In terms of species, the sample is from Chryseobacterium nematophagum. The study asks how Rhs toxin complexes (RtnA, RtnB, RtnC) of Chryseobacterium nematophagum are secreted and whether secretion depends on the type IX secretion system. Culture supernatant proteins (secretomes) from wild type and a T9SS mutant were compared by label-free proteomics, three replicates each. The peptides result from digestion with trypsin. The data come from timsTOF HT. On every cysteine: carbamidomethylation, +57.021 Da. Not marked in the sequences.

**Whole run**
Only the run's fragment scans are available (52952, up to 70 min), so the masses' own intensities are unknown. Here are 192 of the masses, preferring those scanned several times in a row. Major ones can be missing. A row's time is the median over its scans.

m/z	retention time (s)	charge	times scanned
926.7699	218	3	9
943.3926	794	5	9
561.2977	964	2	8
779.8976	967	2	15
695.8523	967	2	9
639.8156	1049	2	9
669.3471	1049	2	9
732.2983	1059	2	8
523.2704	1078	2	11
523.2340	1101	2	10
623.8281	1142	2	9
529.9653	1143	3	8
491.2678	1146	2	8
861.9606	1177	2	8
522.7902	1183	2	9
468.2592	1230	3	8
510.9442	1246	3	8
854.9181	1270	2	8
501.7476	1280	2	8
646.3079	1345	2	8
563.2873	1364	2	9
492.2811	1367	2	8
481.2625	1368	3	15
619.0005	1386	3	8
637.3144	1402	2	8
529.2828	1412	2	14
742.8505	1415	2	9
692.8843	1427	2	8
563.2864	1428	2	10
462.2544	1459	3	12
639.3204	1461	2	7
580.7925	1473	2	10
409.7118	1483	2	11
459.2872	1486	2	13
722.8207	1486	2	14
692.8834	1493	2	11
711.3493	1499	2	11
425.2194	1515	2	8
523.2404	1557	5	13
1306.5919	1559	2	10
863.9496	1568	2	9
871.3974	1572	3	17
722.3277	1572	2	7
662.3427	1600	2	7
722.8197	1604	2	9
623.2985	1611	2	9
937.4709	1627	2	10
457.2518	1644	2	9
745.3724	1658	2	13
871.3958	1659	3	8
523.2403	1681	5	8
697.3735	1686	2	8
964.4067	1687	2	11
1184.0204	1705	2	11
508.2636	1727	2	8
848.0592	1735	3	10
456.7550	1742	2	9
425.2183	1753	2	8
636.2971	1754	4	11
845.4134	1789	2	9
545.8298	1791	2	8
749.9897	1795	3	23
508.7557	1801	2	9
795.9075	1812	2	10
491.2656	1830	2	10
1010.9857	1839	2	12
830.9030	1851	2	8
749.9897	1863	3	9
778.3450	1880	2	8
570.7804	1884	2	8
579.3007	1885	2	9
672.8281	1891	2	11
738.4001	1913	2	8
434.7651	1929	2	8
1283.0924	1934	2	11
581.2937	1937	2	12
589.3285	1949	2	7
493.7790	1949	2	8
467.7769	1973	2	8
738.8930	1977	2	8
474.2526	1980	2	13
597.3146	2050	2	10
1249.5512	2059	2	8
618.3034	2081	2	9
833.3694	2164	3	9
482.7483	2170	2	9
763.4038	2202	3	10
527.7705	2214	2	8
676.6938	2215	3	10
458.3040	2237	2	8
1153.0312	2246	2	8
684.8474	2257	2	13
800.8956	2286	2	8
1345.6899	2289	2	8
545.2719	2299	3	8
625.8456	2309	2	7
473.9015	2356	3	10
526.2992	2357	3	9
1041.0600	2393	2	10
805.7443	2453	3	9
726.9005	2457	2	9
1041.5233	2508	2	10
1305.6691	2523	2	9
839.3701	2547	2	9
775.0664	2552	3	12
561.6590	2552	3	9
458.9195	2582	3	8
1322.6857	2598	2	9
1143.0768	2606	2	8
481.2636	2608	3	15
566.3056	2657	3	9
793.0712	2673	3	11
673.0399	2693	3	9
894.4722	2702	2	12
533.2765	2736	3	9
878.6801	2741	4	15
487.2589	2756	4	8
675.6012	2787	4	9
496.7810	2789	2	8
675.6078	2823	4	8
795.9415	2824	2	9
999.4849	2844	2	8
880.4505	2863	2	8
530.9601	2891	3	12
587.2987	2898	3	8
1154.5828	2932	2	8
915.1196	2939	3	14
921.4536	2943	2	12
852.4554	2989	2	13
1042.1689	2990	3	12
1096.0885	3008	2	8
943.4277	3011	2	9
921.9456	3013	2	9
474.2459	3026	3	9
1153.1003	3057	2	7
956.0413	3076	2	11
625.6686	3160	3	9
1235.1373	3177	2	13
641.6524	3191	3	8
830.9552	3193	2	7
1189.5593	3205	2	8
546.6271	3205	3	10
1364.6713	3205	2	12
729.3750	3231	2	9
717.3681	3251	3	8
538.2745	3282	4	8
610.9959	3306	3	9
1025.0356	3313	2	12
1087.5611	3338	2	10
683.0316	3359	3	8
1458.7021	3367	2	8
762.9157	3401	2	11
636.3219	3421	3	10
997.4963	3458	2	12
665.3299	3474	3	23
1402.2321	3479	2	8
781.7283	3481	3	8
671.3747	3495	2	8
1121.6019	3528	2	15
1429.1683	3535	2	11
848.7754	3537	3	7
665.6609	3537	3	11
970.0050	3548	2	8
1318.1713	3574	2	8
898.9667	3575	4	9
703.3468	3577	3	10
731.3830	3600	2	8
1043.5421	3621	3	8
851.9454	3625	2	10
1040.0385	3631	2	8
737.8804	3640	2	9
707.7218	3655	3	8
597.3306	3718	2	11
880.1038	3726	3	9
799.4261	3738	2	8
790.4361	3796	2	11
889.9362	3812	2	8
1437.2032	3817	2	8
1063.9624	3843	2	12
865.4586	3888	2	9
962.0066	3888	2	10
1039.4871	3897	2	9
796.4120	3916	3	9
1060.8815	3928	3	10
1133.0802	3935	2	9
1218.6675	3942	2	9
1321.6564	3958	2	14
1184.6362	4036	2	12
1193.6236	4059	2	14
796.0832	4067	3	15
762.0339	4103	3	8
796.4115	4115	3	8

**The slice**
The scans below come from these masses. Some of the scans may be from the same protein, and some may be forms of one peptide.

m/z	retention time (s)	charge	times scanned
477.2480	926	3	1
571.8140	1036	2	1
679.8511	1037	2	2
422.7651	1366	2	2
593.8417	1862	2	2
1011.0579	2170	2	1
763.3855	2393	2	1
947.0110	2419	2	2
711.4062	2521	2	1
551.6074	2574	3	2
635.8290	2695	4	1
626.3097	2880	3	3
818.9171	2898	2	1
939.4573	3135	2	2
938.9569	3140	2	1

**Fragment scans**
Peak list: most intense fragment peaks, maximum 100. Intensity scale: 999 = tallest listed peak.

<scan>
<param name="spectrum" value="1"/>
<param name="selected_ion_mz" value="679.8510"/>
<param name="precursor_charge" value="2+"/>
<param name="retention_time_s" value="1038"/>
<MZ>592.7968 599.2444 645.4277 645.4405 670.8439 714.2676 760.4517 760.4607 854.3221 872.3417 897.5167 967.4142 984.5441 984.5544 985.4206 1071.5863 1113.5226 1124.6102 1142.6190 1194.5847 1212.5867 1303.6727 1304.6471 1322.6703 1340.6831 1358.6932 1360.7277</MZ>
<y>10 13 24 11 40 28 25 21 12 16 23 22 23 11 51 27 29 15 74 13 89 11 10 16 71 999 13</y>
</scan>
Suggested sequence: SEASSHDGTIKVK - 99%
From: YceI family protein (D1632_13960, A0A3M7L7F7)
Assignments:
1358.6932: parent
1212.5867: b12
1142.6190: y11
985.4206: b10
670.8439: parent-H2O 2+
1113.5226: b11
714.2676: b7
1071.5863: y10
645.4277: y6
984.5441: y9
897.5167: y8
967.4142: b10-H2O
760.4607: y7
872.3417: b9
1124.6102: y11-H2O
1194.5847: b12-H2O
599.2444: b6
854.3221: b9-H2O

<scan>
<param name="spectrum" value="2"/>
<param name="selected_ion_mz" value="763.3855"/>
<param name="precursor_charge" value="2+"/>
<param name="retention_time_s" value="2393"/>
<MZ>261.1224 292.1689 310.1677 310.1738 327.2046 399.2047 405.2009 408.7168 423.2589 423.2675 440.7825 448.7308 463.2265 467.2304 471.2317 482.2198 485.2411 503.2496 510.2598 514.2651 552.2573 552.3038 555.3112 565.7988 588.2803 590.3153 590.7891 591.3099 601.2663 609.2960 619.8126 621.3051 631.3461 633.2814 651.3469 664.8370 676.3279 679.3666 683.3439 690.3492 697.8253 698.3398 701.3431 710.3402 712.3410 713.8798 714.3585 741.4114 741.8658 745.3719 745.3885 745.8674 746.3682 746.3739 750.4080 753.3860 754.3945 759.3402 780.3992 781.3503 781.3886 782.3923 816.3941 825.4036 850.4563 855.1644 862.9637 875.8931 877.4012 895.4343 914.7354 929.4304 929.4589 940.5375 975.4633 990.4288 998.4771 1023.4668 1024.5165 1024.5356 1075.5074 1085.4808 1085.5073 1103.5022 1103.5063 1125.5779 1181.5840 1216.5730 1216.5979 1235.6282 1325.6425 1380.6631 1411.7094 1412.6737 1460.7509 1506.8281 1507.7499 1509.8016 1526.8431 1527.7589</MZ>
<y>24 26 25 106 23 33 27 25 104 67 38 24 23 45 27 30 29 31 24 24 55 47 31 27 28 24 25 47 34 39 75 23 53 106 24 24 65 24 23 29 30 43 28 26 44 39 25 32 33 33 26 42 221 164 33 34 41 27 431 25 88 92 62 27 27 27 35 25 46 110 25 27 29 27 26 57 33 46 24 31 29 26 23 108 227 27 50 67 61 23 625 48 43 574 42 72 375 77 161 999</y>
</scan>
Suggested sequence: LSSGGTKDPMELYK - 99%
From: oligopeptidase A (D1632_06340, A0A3M7LB48)
Assignments:
1325.6425: y12
1412.6737: y13
780.3992: y6
746.3682: b8
895.4343: y7
1103.5022: b11
310.1738: y2
423.2589: y3
619.8126: y11 2+
1216.5979: b12
552.2573: b11 2+
631.3461: b7
1181.5840: y10
552.3038: y4
877.4012: y7-H2O
698.3398: y13-NH3 2+
503.2496: b6
697.8253: y13-H2O 2+
1075.5074: a11
485.2411: b6-H2O
825.4036: b9-H2O
471.2317: int PMEL
1085.4808: b11-H2O
683.3439: y5

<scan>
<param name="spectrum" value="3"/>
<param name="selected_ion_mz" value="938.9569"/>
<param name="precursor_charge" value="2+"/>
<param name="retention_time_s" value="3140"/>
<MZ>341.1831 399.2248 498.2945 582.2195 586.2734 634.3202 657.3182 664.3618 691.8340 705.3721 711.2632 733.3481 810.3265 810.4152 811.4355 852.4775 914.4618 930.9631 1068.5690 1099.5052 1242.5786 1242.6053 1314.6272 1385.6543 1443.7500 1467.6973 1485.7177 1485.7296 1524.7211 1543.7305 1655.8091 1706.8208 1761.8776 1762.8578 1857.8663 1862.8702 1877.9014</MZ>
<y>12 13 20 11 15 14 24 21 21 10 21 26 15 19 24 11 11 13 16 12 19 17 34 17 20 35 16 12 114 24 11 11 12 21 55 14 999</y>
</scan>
Suggested sequence: NGDFFEVEKFPTATFK - 90%
From: YceI family protein (D1632_13960, A0A3M7L7F7)
Assignments:
811.4355: y7
664.3618: y6
1762.8578: y15
1443.7500: y12
1068.5690: y9

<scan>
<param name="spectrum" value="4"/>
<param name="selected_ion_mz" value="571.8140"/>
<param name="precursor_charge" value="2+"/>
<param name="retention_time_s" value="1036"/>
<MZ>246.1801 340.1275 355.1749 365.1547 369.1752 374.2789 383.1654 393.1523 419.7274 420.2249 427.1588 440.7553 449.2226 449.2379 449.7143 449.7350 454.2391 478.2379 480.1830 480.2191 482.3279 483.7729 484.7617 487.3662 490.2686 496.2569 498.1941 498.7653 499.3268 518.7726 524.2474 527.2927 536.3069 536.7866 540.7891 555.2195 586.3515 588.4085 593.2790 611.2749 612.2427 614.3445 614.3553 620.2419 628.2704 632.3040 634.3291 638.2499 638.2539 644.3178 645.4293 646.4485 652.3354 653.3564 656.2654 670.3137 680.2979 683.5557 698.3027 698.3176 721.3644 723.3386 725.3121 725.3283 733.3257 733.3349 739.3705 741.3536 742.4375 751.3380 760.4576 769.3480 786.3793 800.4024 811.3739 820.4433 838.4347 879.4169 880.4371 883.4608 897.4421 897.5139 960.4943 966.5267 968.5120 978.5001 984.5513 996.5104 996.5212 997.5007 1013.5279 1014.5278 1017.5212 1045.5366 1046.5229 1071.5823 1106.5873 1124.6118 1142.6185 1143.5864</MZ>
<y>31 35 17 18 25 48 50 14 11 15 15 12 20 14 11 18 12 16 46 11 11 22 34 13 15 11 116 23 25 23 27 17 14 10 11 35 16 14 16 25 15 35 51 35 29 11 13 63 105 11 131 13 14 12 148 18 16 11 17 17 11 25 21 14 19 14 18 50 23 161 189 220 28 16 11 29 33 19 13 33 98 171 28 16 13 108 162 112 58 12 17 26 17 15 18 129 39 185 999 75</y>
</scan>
Compared with scan 1, this peptide measures about 216.07 Da lighter. The peaks in common include that scan's y6, y7, y8, y9 and y10. Shifted by that mass: that scan's b6 to 383.1654 (b4 here), b7 to 498.1941 (b5 here), b9 to 656.2654 (b7 here), b10 to 769.3480 (b8 here), b11 to 897.4421 (b9 here).
Suggested sequence: ASSHDGTIKVK - 99%
From: YceI family protein (D1632_13960, A0A3M7L7F7)
Assignments:
1142.6185: parent
769.3480: b8
760.4576: y7
897.5139: y8
984.5513: y9
751.3380: b8-H2O
656.2654: b7
645.4293: y6
1071.5823: y10
498.1941: b5
996.5104: b10
978.5001: b10-H2O
638.2539: b7-H2O
897.4421: b9
741.3536: a8
383.1654: b4
374.2789: y3
480.1830: b5-H2O
555.2195: b6
340.1275: int SHD
246.1801: y2
628.2704: a7
498.7653: b10 2+
742.4375: y7-H2O
483.7729: y9-H2O 2+
449.2226: b9 2+
365.1547: b4-H2O
355.1749: a4
527.2927: y10-H2O 2+
966.5267: y9-H2O
427.1588: int SSHD
588.4085: y5
968.5120: a10
487.3662: y4
440.7553: y8-NH3 2+

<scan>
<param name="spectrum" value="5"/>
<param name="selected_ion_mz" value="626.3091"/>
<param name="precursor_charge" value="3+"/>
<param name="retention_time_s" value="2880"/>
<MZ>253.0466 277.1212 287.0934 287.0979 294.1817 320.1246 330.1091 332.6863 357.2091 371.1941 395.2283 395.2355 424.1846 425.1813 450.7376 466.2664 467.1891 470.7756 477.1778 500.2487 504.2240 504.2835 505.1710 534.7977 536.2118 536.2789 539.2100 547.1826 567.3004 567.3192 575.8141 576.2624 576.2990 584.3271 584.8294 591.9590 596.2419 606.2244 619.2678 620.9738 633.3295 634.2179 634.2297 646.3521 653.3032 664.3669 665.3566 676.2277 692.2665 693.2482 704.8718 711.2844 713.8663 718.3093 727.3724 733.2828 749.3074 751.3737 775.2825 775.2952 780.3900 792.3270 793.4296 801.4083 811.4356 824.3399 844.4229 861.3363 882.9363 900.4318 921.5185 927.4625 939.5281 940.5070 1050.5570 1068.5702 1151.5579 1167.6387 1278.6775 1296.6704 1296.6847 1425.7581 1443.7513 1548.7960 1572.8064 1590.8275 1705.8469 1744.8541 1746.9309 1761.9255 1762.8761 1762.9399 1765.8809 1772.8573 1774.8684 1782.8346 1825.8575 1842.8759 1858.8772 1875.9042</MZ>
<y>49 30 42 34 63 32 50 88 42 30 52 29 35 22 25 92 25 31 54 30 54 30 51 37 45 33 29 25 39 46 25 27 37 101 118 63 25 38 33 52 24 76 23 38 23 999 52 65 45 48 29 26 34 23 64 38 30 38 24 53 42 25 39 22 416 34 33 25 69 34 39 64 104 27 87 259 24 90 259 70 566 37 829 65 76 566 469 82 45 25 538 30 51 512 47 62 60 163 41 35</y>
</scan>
The same neutral mass as scan 3, at another charge, but 4 min earlier. Shared peaks include scan 3's y6, y7, y9, y12 and y15.
Suggested sequence: NGDFFEVEKFPTATFK - 99%
From: YceI family protein (D1632_13960, A0A3M7L7F7)
Assignments:
664.3669: y6
1443.7513: y12
1590.8275: y13
1296.6847: y11
1762.8761: y15
1705.8469: y14
811.4356: y7
1068.5702: y9
1278.6775: y11-H2O
584.8294: y10 2+ iso1
939.5281: y8
584.3271: y10 2+
466.2664: y4
1167.6387: y10
332.6863: y6 2+
1050.5570: y9-H2O
1744.8541: y15-H2O
1572.8064: y13-H2O
294.1817: y2
395.2283: y3
693.2482: b6-NH3
567.3192: y5
692.2665: b6-H2O
793.4296: y7-H2O
921.5185: y8-H2O
646.3521: y6-H2O
534.7977: y9 2+
1425.7581: y12-H2O
424.1846: int FFE
287.0979: b3
713.8663: y12-NH3 2+
844.4229: y14-H2O 2+
320.1246: int GDF
504.2835: int VEKF
371.1941: int PTAT
539.2100: int DFFE
575.8141: y10-NH3 2+
467.1891: int GDFF
792.3270: b7-NH3

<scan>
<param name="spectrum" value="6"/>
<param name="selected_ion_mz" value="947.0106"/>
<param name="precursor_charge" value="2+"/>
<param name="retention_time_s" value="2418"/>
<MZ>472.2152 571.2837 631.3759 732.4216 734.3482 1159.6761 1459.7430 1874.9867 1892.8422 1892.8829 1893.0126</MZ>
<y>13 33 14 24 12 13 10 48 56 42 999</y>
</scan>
Suggested sequence: NNDKVYNSLITGNLTVK - 90%
From: YceI family protein (D1632_13960, A0A3M7L7F7)
Assignments:
1893.0126: parent
571.2837: b5
732.4216: y7
631.3759: y6
472.2152: b4
1159.6761: y11
734.3482: b6

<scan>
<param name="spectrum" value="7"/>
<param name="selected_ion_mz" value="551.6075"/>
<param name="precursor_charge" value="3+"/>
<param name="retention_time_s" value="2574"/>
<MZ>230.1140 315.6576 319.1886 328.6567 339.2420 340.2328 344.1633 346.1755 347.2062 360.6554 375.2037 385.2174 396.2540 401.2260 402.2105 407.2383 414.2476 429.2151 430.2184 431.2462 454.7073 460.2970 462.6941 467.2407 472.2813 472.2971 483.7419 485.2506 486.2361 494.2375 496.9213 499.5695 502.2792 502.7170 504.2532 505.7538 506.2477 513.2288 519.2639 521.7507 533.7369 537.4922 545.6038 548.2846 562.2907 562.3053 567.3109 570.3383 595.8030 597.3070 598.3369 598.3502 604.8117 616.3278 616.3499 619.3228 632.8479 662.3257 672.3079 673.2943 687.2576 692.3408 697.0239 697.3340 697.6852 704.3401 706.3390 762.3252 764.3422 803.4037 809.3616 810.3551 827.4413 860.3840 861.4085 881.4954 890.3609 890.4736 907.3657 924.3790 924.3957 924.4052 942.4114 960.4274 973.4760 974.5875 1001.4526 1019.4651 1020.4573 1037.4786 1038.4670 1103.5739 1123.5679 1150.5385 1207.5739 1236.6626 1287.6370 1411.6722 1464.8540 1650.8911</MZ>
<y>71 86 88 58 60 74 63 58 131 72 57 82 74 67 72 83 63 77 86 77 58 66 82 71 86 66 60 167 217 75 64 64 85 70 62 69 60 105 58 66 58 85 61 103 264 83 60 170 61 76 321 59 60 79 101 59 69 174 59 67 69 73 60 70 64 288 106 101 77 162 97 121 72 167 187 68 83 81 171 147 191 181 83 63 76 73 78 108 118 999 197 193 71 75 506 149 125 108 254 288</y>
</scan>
Suggested sequence: QLGFGILDM[Oxidation]NYHTK - 99%
From: oligopeptidase A (D1632_06340, A0A3M7LB48)
Assignments:
1037.4786: y8
1207.5739: y10
598.3369: b6-H2O
486.2361: b5-NH3
924.3957: y7
662.3257: y5
907.3657: y7-NH3
485.2506: b5-H2O
1020.4573: y8-NH3
1019.4651: y8-H2O
1411.6722: y12
706.3390: y12 2+
548.2846: y4
616.3499: b6
809.3616: y6
385.2174: y3
462.6941: y7 2+
429.2151: b4-NH3
973.4760: b9-H2O
1150.5385: y9
827.4413: b8-NH3
697.3340: y12-H2O 2+
545.6038: parent-H2O 3+
375.2037: int LGFG

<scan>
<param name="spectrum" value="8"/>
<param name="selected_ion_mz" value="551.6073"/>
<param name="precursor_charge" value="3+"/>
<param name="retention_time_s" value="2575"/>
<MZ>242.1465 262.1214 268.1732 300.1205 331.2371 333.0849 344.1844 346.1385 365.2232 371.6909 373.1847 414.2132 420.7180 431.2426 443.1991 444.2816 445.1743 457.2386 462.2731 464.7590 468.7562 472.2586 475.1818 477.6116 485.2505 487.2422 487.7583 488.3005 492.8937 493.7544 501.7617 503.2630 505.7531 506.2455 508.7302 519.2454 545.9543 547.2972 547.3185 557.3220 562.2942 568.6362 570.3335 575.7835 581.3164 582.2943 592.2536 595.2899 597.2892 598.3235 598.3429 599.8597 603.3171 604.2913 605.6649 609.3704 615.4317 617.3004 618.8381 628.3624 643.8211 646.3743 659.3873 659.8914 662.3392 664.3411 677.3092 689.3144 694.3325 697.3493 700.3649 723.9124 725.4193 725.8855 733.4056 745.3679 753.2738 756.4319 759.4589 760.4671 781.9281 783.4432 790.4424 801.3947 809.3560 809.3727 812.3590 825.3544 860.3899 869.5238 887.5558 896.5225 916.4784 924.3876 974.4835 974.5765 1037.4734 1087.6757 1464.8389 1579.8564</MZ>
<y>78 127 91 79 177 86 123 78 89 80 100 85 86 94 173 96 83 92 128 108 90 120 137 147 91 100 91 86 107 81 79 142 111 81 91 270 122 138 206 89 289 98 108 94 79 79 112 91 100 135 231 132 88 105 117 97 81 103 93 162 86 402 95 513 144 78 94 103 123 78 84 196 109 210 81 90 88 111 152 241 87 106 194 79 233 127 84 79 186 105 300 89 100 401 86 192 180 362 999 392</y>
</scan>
Same precursor as scan 7 and at about the same time. Shared peaks include that scan's y6, y7 and y8.
Suggested sequence: QLGFGILDM[Oxidation]NYHTK - 90%
From: oligopeptidase A (D1632_06340, A0A3M7LB48)
Assignments:
924.3876: y7
519.2454: y8 2+
809.3560: y6
598.3429: b6-H2O
860.3899: y7-CH4SO
1037.4734: y8
503.2630: b5
694.3325: b12-H2O 2+
604.2913: y10 2+
487.2422: y8-CH4SO 2+
575.7835: y9 2+
485.2505: b5-H2O
595.2899: y10-H2O 2+
745.3679: y6-CH4SO
974.4835: b9-NH3
242.1465: b2

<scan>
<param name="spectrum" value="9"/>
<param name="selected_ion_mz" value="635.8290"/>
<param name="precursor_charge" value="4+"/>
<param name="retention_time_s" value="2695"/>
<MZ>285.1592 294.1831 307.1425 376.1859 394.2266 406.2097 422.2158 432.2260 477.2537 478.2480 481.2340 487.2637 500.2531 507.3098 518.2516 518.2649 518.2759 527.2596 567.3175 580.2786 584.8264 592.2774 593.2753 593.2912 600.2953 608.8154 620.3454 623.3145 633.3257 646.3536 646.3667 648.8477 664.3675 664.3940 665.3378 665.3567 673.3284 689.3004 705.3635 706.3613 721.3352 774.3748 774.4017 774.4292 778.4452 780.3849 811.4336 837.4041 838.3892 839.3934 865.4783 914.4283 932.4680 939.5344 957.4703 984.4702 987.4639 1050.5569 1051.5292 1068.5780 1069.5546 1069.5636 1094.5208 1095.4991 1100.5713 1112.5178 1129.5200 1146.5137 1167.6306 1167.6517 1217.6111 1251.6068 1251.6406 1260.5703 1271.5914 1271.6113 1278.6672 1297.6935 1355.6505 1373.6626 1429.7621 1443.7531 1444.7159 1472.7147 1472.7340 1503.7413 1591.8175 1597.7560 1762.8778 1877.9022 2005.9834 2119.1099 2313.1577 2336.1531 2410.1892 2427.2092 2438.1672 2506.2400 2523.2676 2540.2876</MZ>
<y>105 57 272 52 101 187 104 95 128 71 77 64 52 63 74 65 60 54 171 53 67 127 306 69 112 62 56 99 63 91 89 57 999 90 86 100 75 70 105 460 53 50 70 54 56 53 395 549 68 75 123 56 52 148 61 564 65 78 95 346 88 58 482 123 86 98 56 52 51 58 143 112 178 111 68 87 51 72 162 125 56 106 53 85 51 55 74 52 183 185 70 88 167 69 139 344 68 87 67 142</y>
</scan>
Compared with scan 5, this peptide measures about 663.38 Da heavier. The peaks in common include scan 5's y5, y6, y7, y8, y9, y10, y12 and y15.
Suggested sequence: LNGHLKN[Deamidated]GDFFEVEKFPTATFK - 90%
From: YceI family protein (D1632_13960, A0A3M7L7F7)
Assignments:
664.3675: y6
811.4336: y7
1068.5780: y9
2427.2092: y21
1877.9022: y16
1762.8778: y15
567.3175: y5
2313.1577: y20
1355.6505: b12-H2O
939.5344: y8
2540.2876: parent
2410.1892: y21-NH3
1373.6626: b12
1443.7531: y12
285.1592: b3
422.2158: b4
646.3536: y6-H2O
646.3667: b6-NH3
2119.1099: y18
1472.7147: b13
1050.5569: y9-H2O
2005.9834: y17
518.2649: int PTATF
518.2759: b5-NH3
294.1831: y2
648.8477: y11 2+
932.4680: b9-H2O
376.1859: int FEV
1278.6672: y11-H2O
1167.6306: y10

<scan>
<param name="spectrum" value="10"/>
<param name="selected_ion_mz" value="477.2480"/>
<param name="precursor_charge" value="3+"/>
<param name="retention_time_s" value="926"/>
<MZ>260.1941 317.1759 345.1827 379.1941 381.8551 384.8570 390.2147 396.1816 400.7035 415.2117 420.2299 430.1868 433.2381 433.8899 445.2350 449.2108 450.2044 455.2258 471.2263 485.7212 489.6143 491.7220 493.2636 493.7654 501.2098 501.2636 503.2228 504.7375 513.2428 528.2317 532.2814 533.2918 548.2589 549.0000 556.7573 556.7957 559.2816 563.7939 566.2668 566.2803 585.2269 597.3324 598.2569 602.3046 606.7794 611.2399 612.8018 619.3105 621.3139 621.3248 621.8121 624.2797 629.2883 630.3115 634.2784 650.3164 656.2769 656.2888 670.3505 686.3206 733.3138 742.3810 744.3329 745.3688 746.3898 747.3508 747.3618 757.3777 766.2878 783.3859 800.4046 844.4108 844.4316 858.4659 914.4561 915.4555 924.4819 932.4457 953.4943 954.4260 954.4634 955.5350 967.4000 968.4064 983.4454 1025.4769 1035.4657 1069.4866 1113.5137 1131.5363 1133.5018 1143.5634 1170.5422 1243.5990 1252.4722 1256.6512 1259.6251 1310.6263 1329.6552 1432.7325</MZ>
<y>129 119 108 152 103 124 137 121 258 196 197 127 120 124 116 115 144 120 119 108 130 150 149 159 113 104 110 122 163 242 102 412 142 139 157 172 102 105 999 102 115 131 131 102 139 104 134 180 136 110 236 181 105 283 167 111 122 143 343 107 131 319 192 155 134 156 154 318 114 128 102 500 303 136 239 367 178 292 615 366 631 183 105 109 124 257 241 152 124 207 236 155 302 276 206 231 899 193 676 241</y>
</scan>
Suggested sequence: VAKSEASSHDGTIK - 99%
From: YceI family protein (D1632_13960, A0A3M7L7F7)
Assignments:
566.2668: y11 2+
1259.6251: y12
844.4108: y8
533.2918: y5
915.4555: y9
670.3505: y6
742.3810: b8-H2O
757.3777: y7
1170.5422: b12
630.3115: y12 2+
621.8121: y12-NH3 2+
1131.5363: y11
379.1941: y7 2+
1069.4866: b11
621.3139: y12-H2O 2+
260.1941: y2
1113.5137: y11-H2O

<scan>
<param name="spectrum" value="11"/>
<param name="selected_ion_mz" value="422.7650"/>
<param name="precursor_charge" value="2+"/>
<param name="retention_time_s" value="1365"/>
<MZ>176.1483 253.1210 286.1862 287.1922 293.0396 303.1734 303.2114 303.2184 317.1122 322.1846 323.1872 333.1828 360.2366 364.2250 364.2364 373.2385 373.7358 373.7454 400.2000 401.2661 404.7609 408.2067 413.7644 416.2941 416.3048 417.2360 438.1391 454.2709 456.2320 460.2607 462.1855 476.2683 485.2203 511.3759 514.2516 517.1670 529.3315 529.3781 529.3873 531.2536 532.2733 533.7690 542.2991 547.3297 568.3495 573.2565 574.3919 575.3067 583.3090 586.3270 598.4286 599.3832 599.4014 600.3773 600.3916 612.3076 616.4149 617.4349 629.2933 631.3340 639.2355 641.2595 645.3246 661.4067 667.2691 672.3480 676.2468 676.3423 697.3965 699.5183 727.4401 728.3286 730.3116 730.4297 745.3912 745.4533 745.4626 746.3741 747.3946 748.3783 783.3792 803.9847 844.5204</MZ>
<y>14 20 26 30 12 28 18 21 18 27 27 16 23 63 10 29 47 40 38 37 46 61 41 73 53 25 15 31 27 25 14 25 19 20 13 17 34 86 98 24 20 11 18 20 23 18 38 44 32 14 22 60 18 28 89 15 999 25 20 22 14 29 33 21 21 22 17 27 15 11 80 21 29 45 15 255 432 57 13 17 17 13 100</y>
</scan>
Suggested sequence: VESLLKR - 99%
From: oligopeptidase A (D1632_06340, A0A3M7LB48)
Assignments:
616.4149: y5
745.4533: y6
844.5204: parent
529.3781: y4
727.4401: y6-H2O
416.2941: y3
364.2250: y6-H2O 2+
599.3832: y5-NH3
413.7644: parent-H2O 2+
286.1862: y2-NH3
303.2114: y2

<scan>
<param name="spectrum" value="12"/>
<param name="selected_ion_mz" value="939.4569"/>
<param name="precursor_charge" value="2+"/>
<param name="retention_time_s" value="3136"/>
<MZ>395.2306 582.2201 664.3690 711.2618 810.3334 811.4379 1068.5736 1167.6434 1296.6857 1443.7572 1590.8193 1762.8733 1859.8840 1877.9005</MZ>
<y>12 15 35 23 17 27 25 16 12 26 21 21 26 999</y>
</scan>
Against scan 5, the neutral mass is about 0.99 Da heavier. Shared peaks include scan 5's y6, y7, y9, y10, y11, y12, y13 and y15.
Suggested sequence: N[Deamidated]GDFFEVEKFPTATFK - 98%
From: YceI family protein (D1632_13960, A0A3M7L7F7)
Assignments:
1877.9005: parent
664.3690: y6
811.4379: y7
1443.7572: y12
1068.5736: y9
711.2618: b6
1590.8193: y13
1762.8733: y15
810.3334: b7
1167.6434: y10
582.2201: b5
1296.6857: y11
395.2306: y3

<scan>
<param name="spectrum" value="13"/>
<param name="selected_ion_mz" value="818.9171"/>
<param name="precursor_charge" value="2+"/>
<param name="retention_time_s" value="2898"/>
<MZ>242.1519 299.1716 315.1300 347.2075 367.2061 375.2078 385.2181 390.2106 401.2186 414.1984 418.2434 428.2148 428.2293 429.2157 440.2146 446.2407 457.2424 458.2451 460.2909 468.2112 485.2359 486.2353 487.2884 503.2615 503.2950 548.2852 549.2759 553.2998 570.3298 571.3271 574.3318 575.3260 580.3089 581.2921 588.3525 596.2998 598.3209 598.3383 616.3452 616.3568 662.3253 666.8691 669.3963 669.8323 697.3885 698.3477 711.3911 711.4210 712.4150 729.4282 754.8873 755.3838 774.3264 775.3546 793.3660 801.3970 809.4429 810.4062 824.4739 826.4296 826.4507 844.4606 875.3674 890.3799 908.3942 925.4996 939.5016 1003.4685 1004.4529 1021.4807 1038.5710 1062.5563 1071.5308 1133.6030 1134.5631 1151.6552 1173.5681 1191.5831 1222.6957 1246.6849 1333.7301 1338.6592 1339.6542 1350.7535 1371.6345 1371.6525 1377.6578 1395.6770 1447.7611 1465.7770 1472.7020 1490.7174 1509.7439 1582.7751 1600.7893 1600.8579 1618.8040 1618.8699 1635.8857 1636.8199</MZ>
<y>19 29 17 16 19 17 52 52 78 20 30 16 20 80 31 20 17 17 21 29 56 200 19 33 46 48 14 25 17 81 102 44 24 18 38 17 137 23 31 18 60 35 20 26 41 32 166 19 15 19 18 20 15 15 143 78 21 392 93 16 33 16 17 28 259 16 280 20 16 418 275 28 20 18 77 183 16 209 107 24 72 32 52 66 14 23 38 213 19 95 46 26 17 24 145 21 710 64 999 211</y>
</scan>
Relative to scan 8, this peptide measures about 15.98 Da lighter. Shared peaks include that scan's b2 and b5. Shifted by that mass, divided by the ion's charge: scan 8's y6 to 793.3660, y7 to 908.3942, y8 to 1021.4807, y10 2+ to 596.2998.
Suggested sequence: QLGFGILDMNYHTK - 99%
From: oligopeptidase A (D1632_06340, A0A3M7LB48)
Assignments:
1021.4807: y8
810.4062: parent-NH3 2+
908.3942: y7
1395.6770: y12
1636.8199: parent
1191.5831: y10
486.2353: b5-NH3
793.3660: y6
429.2157: b4-NH3
1134.5631: y9
662.3253: y5
385.2181: y3
1339.6542: y11 iso1
548.2852: y4
1472.7020: b13-H2O
588.3525: a6
1377.6578: y12-H2O
826.4507: b8-H2O
503.2615: b5
1338.6592: y11
698.3477: y12 2+
616.3452: b6
418.2434: a4
299.1716: b3
890.3799: y7-H2O
669.8323: y11 2+
1490.7174: b13
1371.6525: b12-H2O
598.3383: b6-H2O
1003.4685: y8-H2O
446.2407: b4
755.3838: y13 2+ iso1
1071.5308: b10-H2O
428.2293: b4-H2O
711.4210: b7-H2O
729.4282: b7
242.1519: b2
367.2061: y3-H2O
754.8873: y13 2+
596.2998: y10 2+
844.4606: b8
1004.4529: y8-NH3
1173.5681: y10-H2O
775.3546: y6-H2O
712.4150: b7-NH3

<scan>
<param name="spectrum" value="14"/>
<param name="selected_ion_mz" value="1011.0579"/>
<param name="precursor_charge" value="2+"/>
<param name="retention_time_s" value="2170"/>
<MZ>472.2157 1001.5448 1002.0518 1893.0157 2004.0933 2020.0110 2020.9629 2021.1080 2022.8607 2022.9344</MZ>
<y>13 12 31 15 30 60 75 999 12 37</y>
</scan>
Suggested sequence: KNNDKVYNSLITGNLTVK - 60%
From: YceI family protein (D1632_13960, A0A3M7L7F7), if the peptide is right
Assignments:
2021.1080: parent
1002.0518: parent-H2O 2+
1893.0157: y17
472.2157: b4

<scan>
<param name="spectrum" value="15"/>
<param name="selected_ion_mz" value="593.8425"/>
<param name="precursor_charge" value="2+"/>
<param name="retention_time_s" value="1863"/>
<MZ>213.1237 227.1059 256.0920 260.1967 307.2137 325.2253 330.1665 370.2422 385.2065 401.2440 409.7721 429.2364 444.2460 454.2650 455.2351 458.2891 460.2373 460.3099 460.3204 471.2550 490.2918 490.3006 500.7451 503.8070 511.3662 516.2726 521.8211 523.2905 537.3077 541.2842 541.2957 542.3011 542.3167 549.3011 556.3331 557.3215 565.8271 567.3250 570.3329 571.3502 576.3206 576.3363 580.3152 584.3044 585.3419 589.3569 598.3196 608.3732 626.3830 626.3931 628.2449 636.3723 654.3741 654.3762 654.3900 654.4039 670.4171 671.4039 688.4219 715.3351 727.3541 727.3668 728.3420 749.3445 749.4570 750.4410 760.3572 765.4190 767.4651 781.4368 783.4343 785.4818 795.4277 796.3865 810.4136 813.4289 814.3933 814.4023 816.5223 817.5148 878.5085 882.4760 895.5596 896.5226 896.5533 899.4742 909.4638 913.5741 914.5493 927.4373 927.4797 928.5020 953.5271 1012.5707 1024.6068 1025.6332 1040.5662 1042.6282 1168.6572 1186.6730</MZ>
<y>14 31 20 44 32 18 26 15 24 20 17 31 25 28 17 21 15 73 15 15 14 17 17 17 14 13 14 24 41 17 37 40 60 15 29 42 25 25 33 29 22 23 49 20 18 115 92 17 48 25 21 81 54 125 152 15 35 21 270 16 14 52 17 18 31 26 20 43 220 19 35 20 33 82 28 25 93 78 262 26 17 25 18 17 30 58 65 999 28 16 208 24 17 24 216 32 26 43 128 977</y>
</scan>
Suggested sequence: GSEPKVESLLK - 99%
From: oligopeptidase A (D1632_06340, A0A3M7LB48)
Assignments:
913.5741: y8
1186.6730: parent
688.4219: y6
816.5223: y7
1024.6068: y9-H2O
927.4797: b9
589.3569: y5
814.3933: b8
598.3196: b6
796.3865: b8-H2O
460.3099: y4
909.4638: b9-H2O
727.3668: b7
580.3152: b6-H2O
260.1967: y2
1042.6282: y9
541.2957: int PKVES
670.4171: y6-H2O
429.2364: int VESL
896.5533: y8-NH3
571.3502: y5-H2O
454.2650: int EPKV
330.1665: int ESL
1040.5662: b10
444.2460: int KVES
1012.5707: a10
671.4039: y6-NH3
256.0920: b3-H2O
325.2253: int PKV
895.5596: y8-H2O
455.2351: b9-H2O 2+
521.8211: y9 2+

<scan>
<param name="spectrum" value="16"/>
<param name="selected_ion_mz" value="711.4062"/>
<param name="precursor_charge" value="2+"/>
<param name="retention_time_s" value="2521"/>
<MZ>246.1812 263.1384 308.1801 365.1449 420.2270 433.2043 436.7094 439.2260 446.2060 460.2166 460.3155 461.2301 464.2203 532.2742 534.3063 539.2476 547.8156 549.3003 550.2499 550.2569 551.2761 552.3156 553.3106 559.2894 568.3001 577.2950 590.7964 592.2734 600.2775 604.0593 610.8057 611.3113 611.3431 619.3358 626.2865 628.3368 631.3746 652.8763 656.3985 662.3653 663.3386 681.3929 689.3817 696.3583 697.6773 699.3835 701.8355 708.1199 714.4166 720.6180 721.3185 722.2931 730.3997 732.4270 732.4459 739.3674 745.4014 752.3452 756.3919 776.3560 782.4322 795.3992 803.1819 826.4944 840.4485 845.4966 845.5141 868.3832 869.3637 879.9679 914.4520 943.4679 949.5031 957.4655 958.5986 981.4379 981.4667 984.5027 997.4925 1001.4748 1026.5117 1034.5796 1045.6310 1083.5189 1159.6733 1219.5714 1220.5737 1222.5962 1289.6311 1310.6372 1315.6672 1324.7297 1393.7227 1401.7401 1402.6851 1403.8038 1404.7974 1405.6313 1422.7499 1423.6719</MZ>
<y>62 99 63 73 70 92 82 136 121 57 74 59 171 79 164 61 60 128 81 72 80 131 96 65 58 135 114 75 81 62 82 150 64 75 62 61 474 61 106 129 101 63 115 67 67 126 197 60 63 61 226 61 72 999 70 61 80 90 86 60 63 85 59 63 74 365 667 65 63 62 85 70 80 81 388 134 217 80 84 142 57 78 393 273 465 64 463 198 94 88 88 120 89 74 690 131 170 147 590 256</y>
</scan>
Against scan 6, the neutral mass is about 471.21 Da lighter. Recurring here: that scan's y6, y7 and y11. Shifted by that mass: scan 6's b6 to 263.1384 (b2 here).
Suggested sequence: VYNSLITGNLTVK - 99%
From: YceI family protein (D1632_13960, A0A3M7L7F7)
Assignments:
732.4270: y7
845.5141: y8
631.3746: y6
1159.6733: y11
1045.6310: y10
958.5986: y9
464.2203: b4
577.2950: b5
446.2060: b4-H2O
263.1384: b2
460.3155: y4
365.1449: int YNS
559.2894: b5-H2O
714.4166: y7-H2O
246.1812: y2
Further peaks fit a co-eluting peptide: SLHTLFGDELCK, charge 2, m/z 710.35; its peaks: y3 420.2270, b5 552.3156, b6 699.3835, y6 721.3185

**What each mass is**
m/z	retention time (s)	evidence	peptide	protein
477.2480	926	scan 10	VAKSEASSHDGTIK	YceI family protein (A0A3M7L7F7)
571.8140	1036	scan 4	ASSHDGTIKVK	YceI family protein (A0A3M7L7F7)
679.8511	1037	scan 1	SEASSHDGTIKVK	YceI family protein (A0A3M7L7F7)
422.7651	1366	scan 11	VESLLKR	oligopeptidase A (A0A3M7LB48)
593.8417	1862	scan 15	GSEPKVESLLK	oligopeptidase A (A0A3M7LB48)
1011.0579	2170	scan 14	KNNDKVYNSLITGNLTVK (uncertain)	YceI family protein (A0A3M7L7F7), if the peptide is right
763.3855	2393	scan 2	LSSGGTKDPMELYK	oligopeptidase A (A0A3M7LB48)
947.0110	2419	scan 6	NNDKVYNSLITGNLTVK	YceI family protein (A0A3M7L7F7)
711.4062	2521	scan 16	VYNSLITGNLTVK	YceI family protein (A0A3M7L7F7)
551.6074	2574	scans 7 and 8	QLGFGILDM[Oxidation]NYHTK	oligopeptidase A (A0A3M7LB48)
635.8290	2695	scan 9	LNGHLKN[Deamidated]GDFFEVEKFPTATFK	YceI family protein (A0A3M7L7F7)
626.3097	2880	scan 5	NGDFFEVEKFPTATFK	YceI family protein (A0A3M7L7F7)
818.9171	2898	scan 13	QLGFGILDMNYHTK	oligopeptidase A (A0A3M7LB48)
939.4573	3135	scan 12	N[Deamidated]GDFFEVEKFPTATFK	YceI family protein (A0A3M7L7F7)
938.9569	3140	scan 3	NGDFFEVEKFPTATFK	YceI family protein (A0A3M7L7F7)

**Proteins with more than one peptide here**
- Scans 1, 3, 4, 5, 6, 9, 10, 12 and 16: 7 peptides of YceI family protein (D1632_13960, A0A3M7L7F7). These scans cover residues 34-49, 85-106 and 113-129 of its 188 residues. Scan 14 may belong here too.
- Scans 2, 7, 8, 11, 13 and 15: 4 peptides of oligopeptidase A (D1632_06340, A0A3M7LB48). These scans cover residues 546-559, 641-654 and 658-669 of its 672 residues.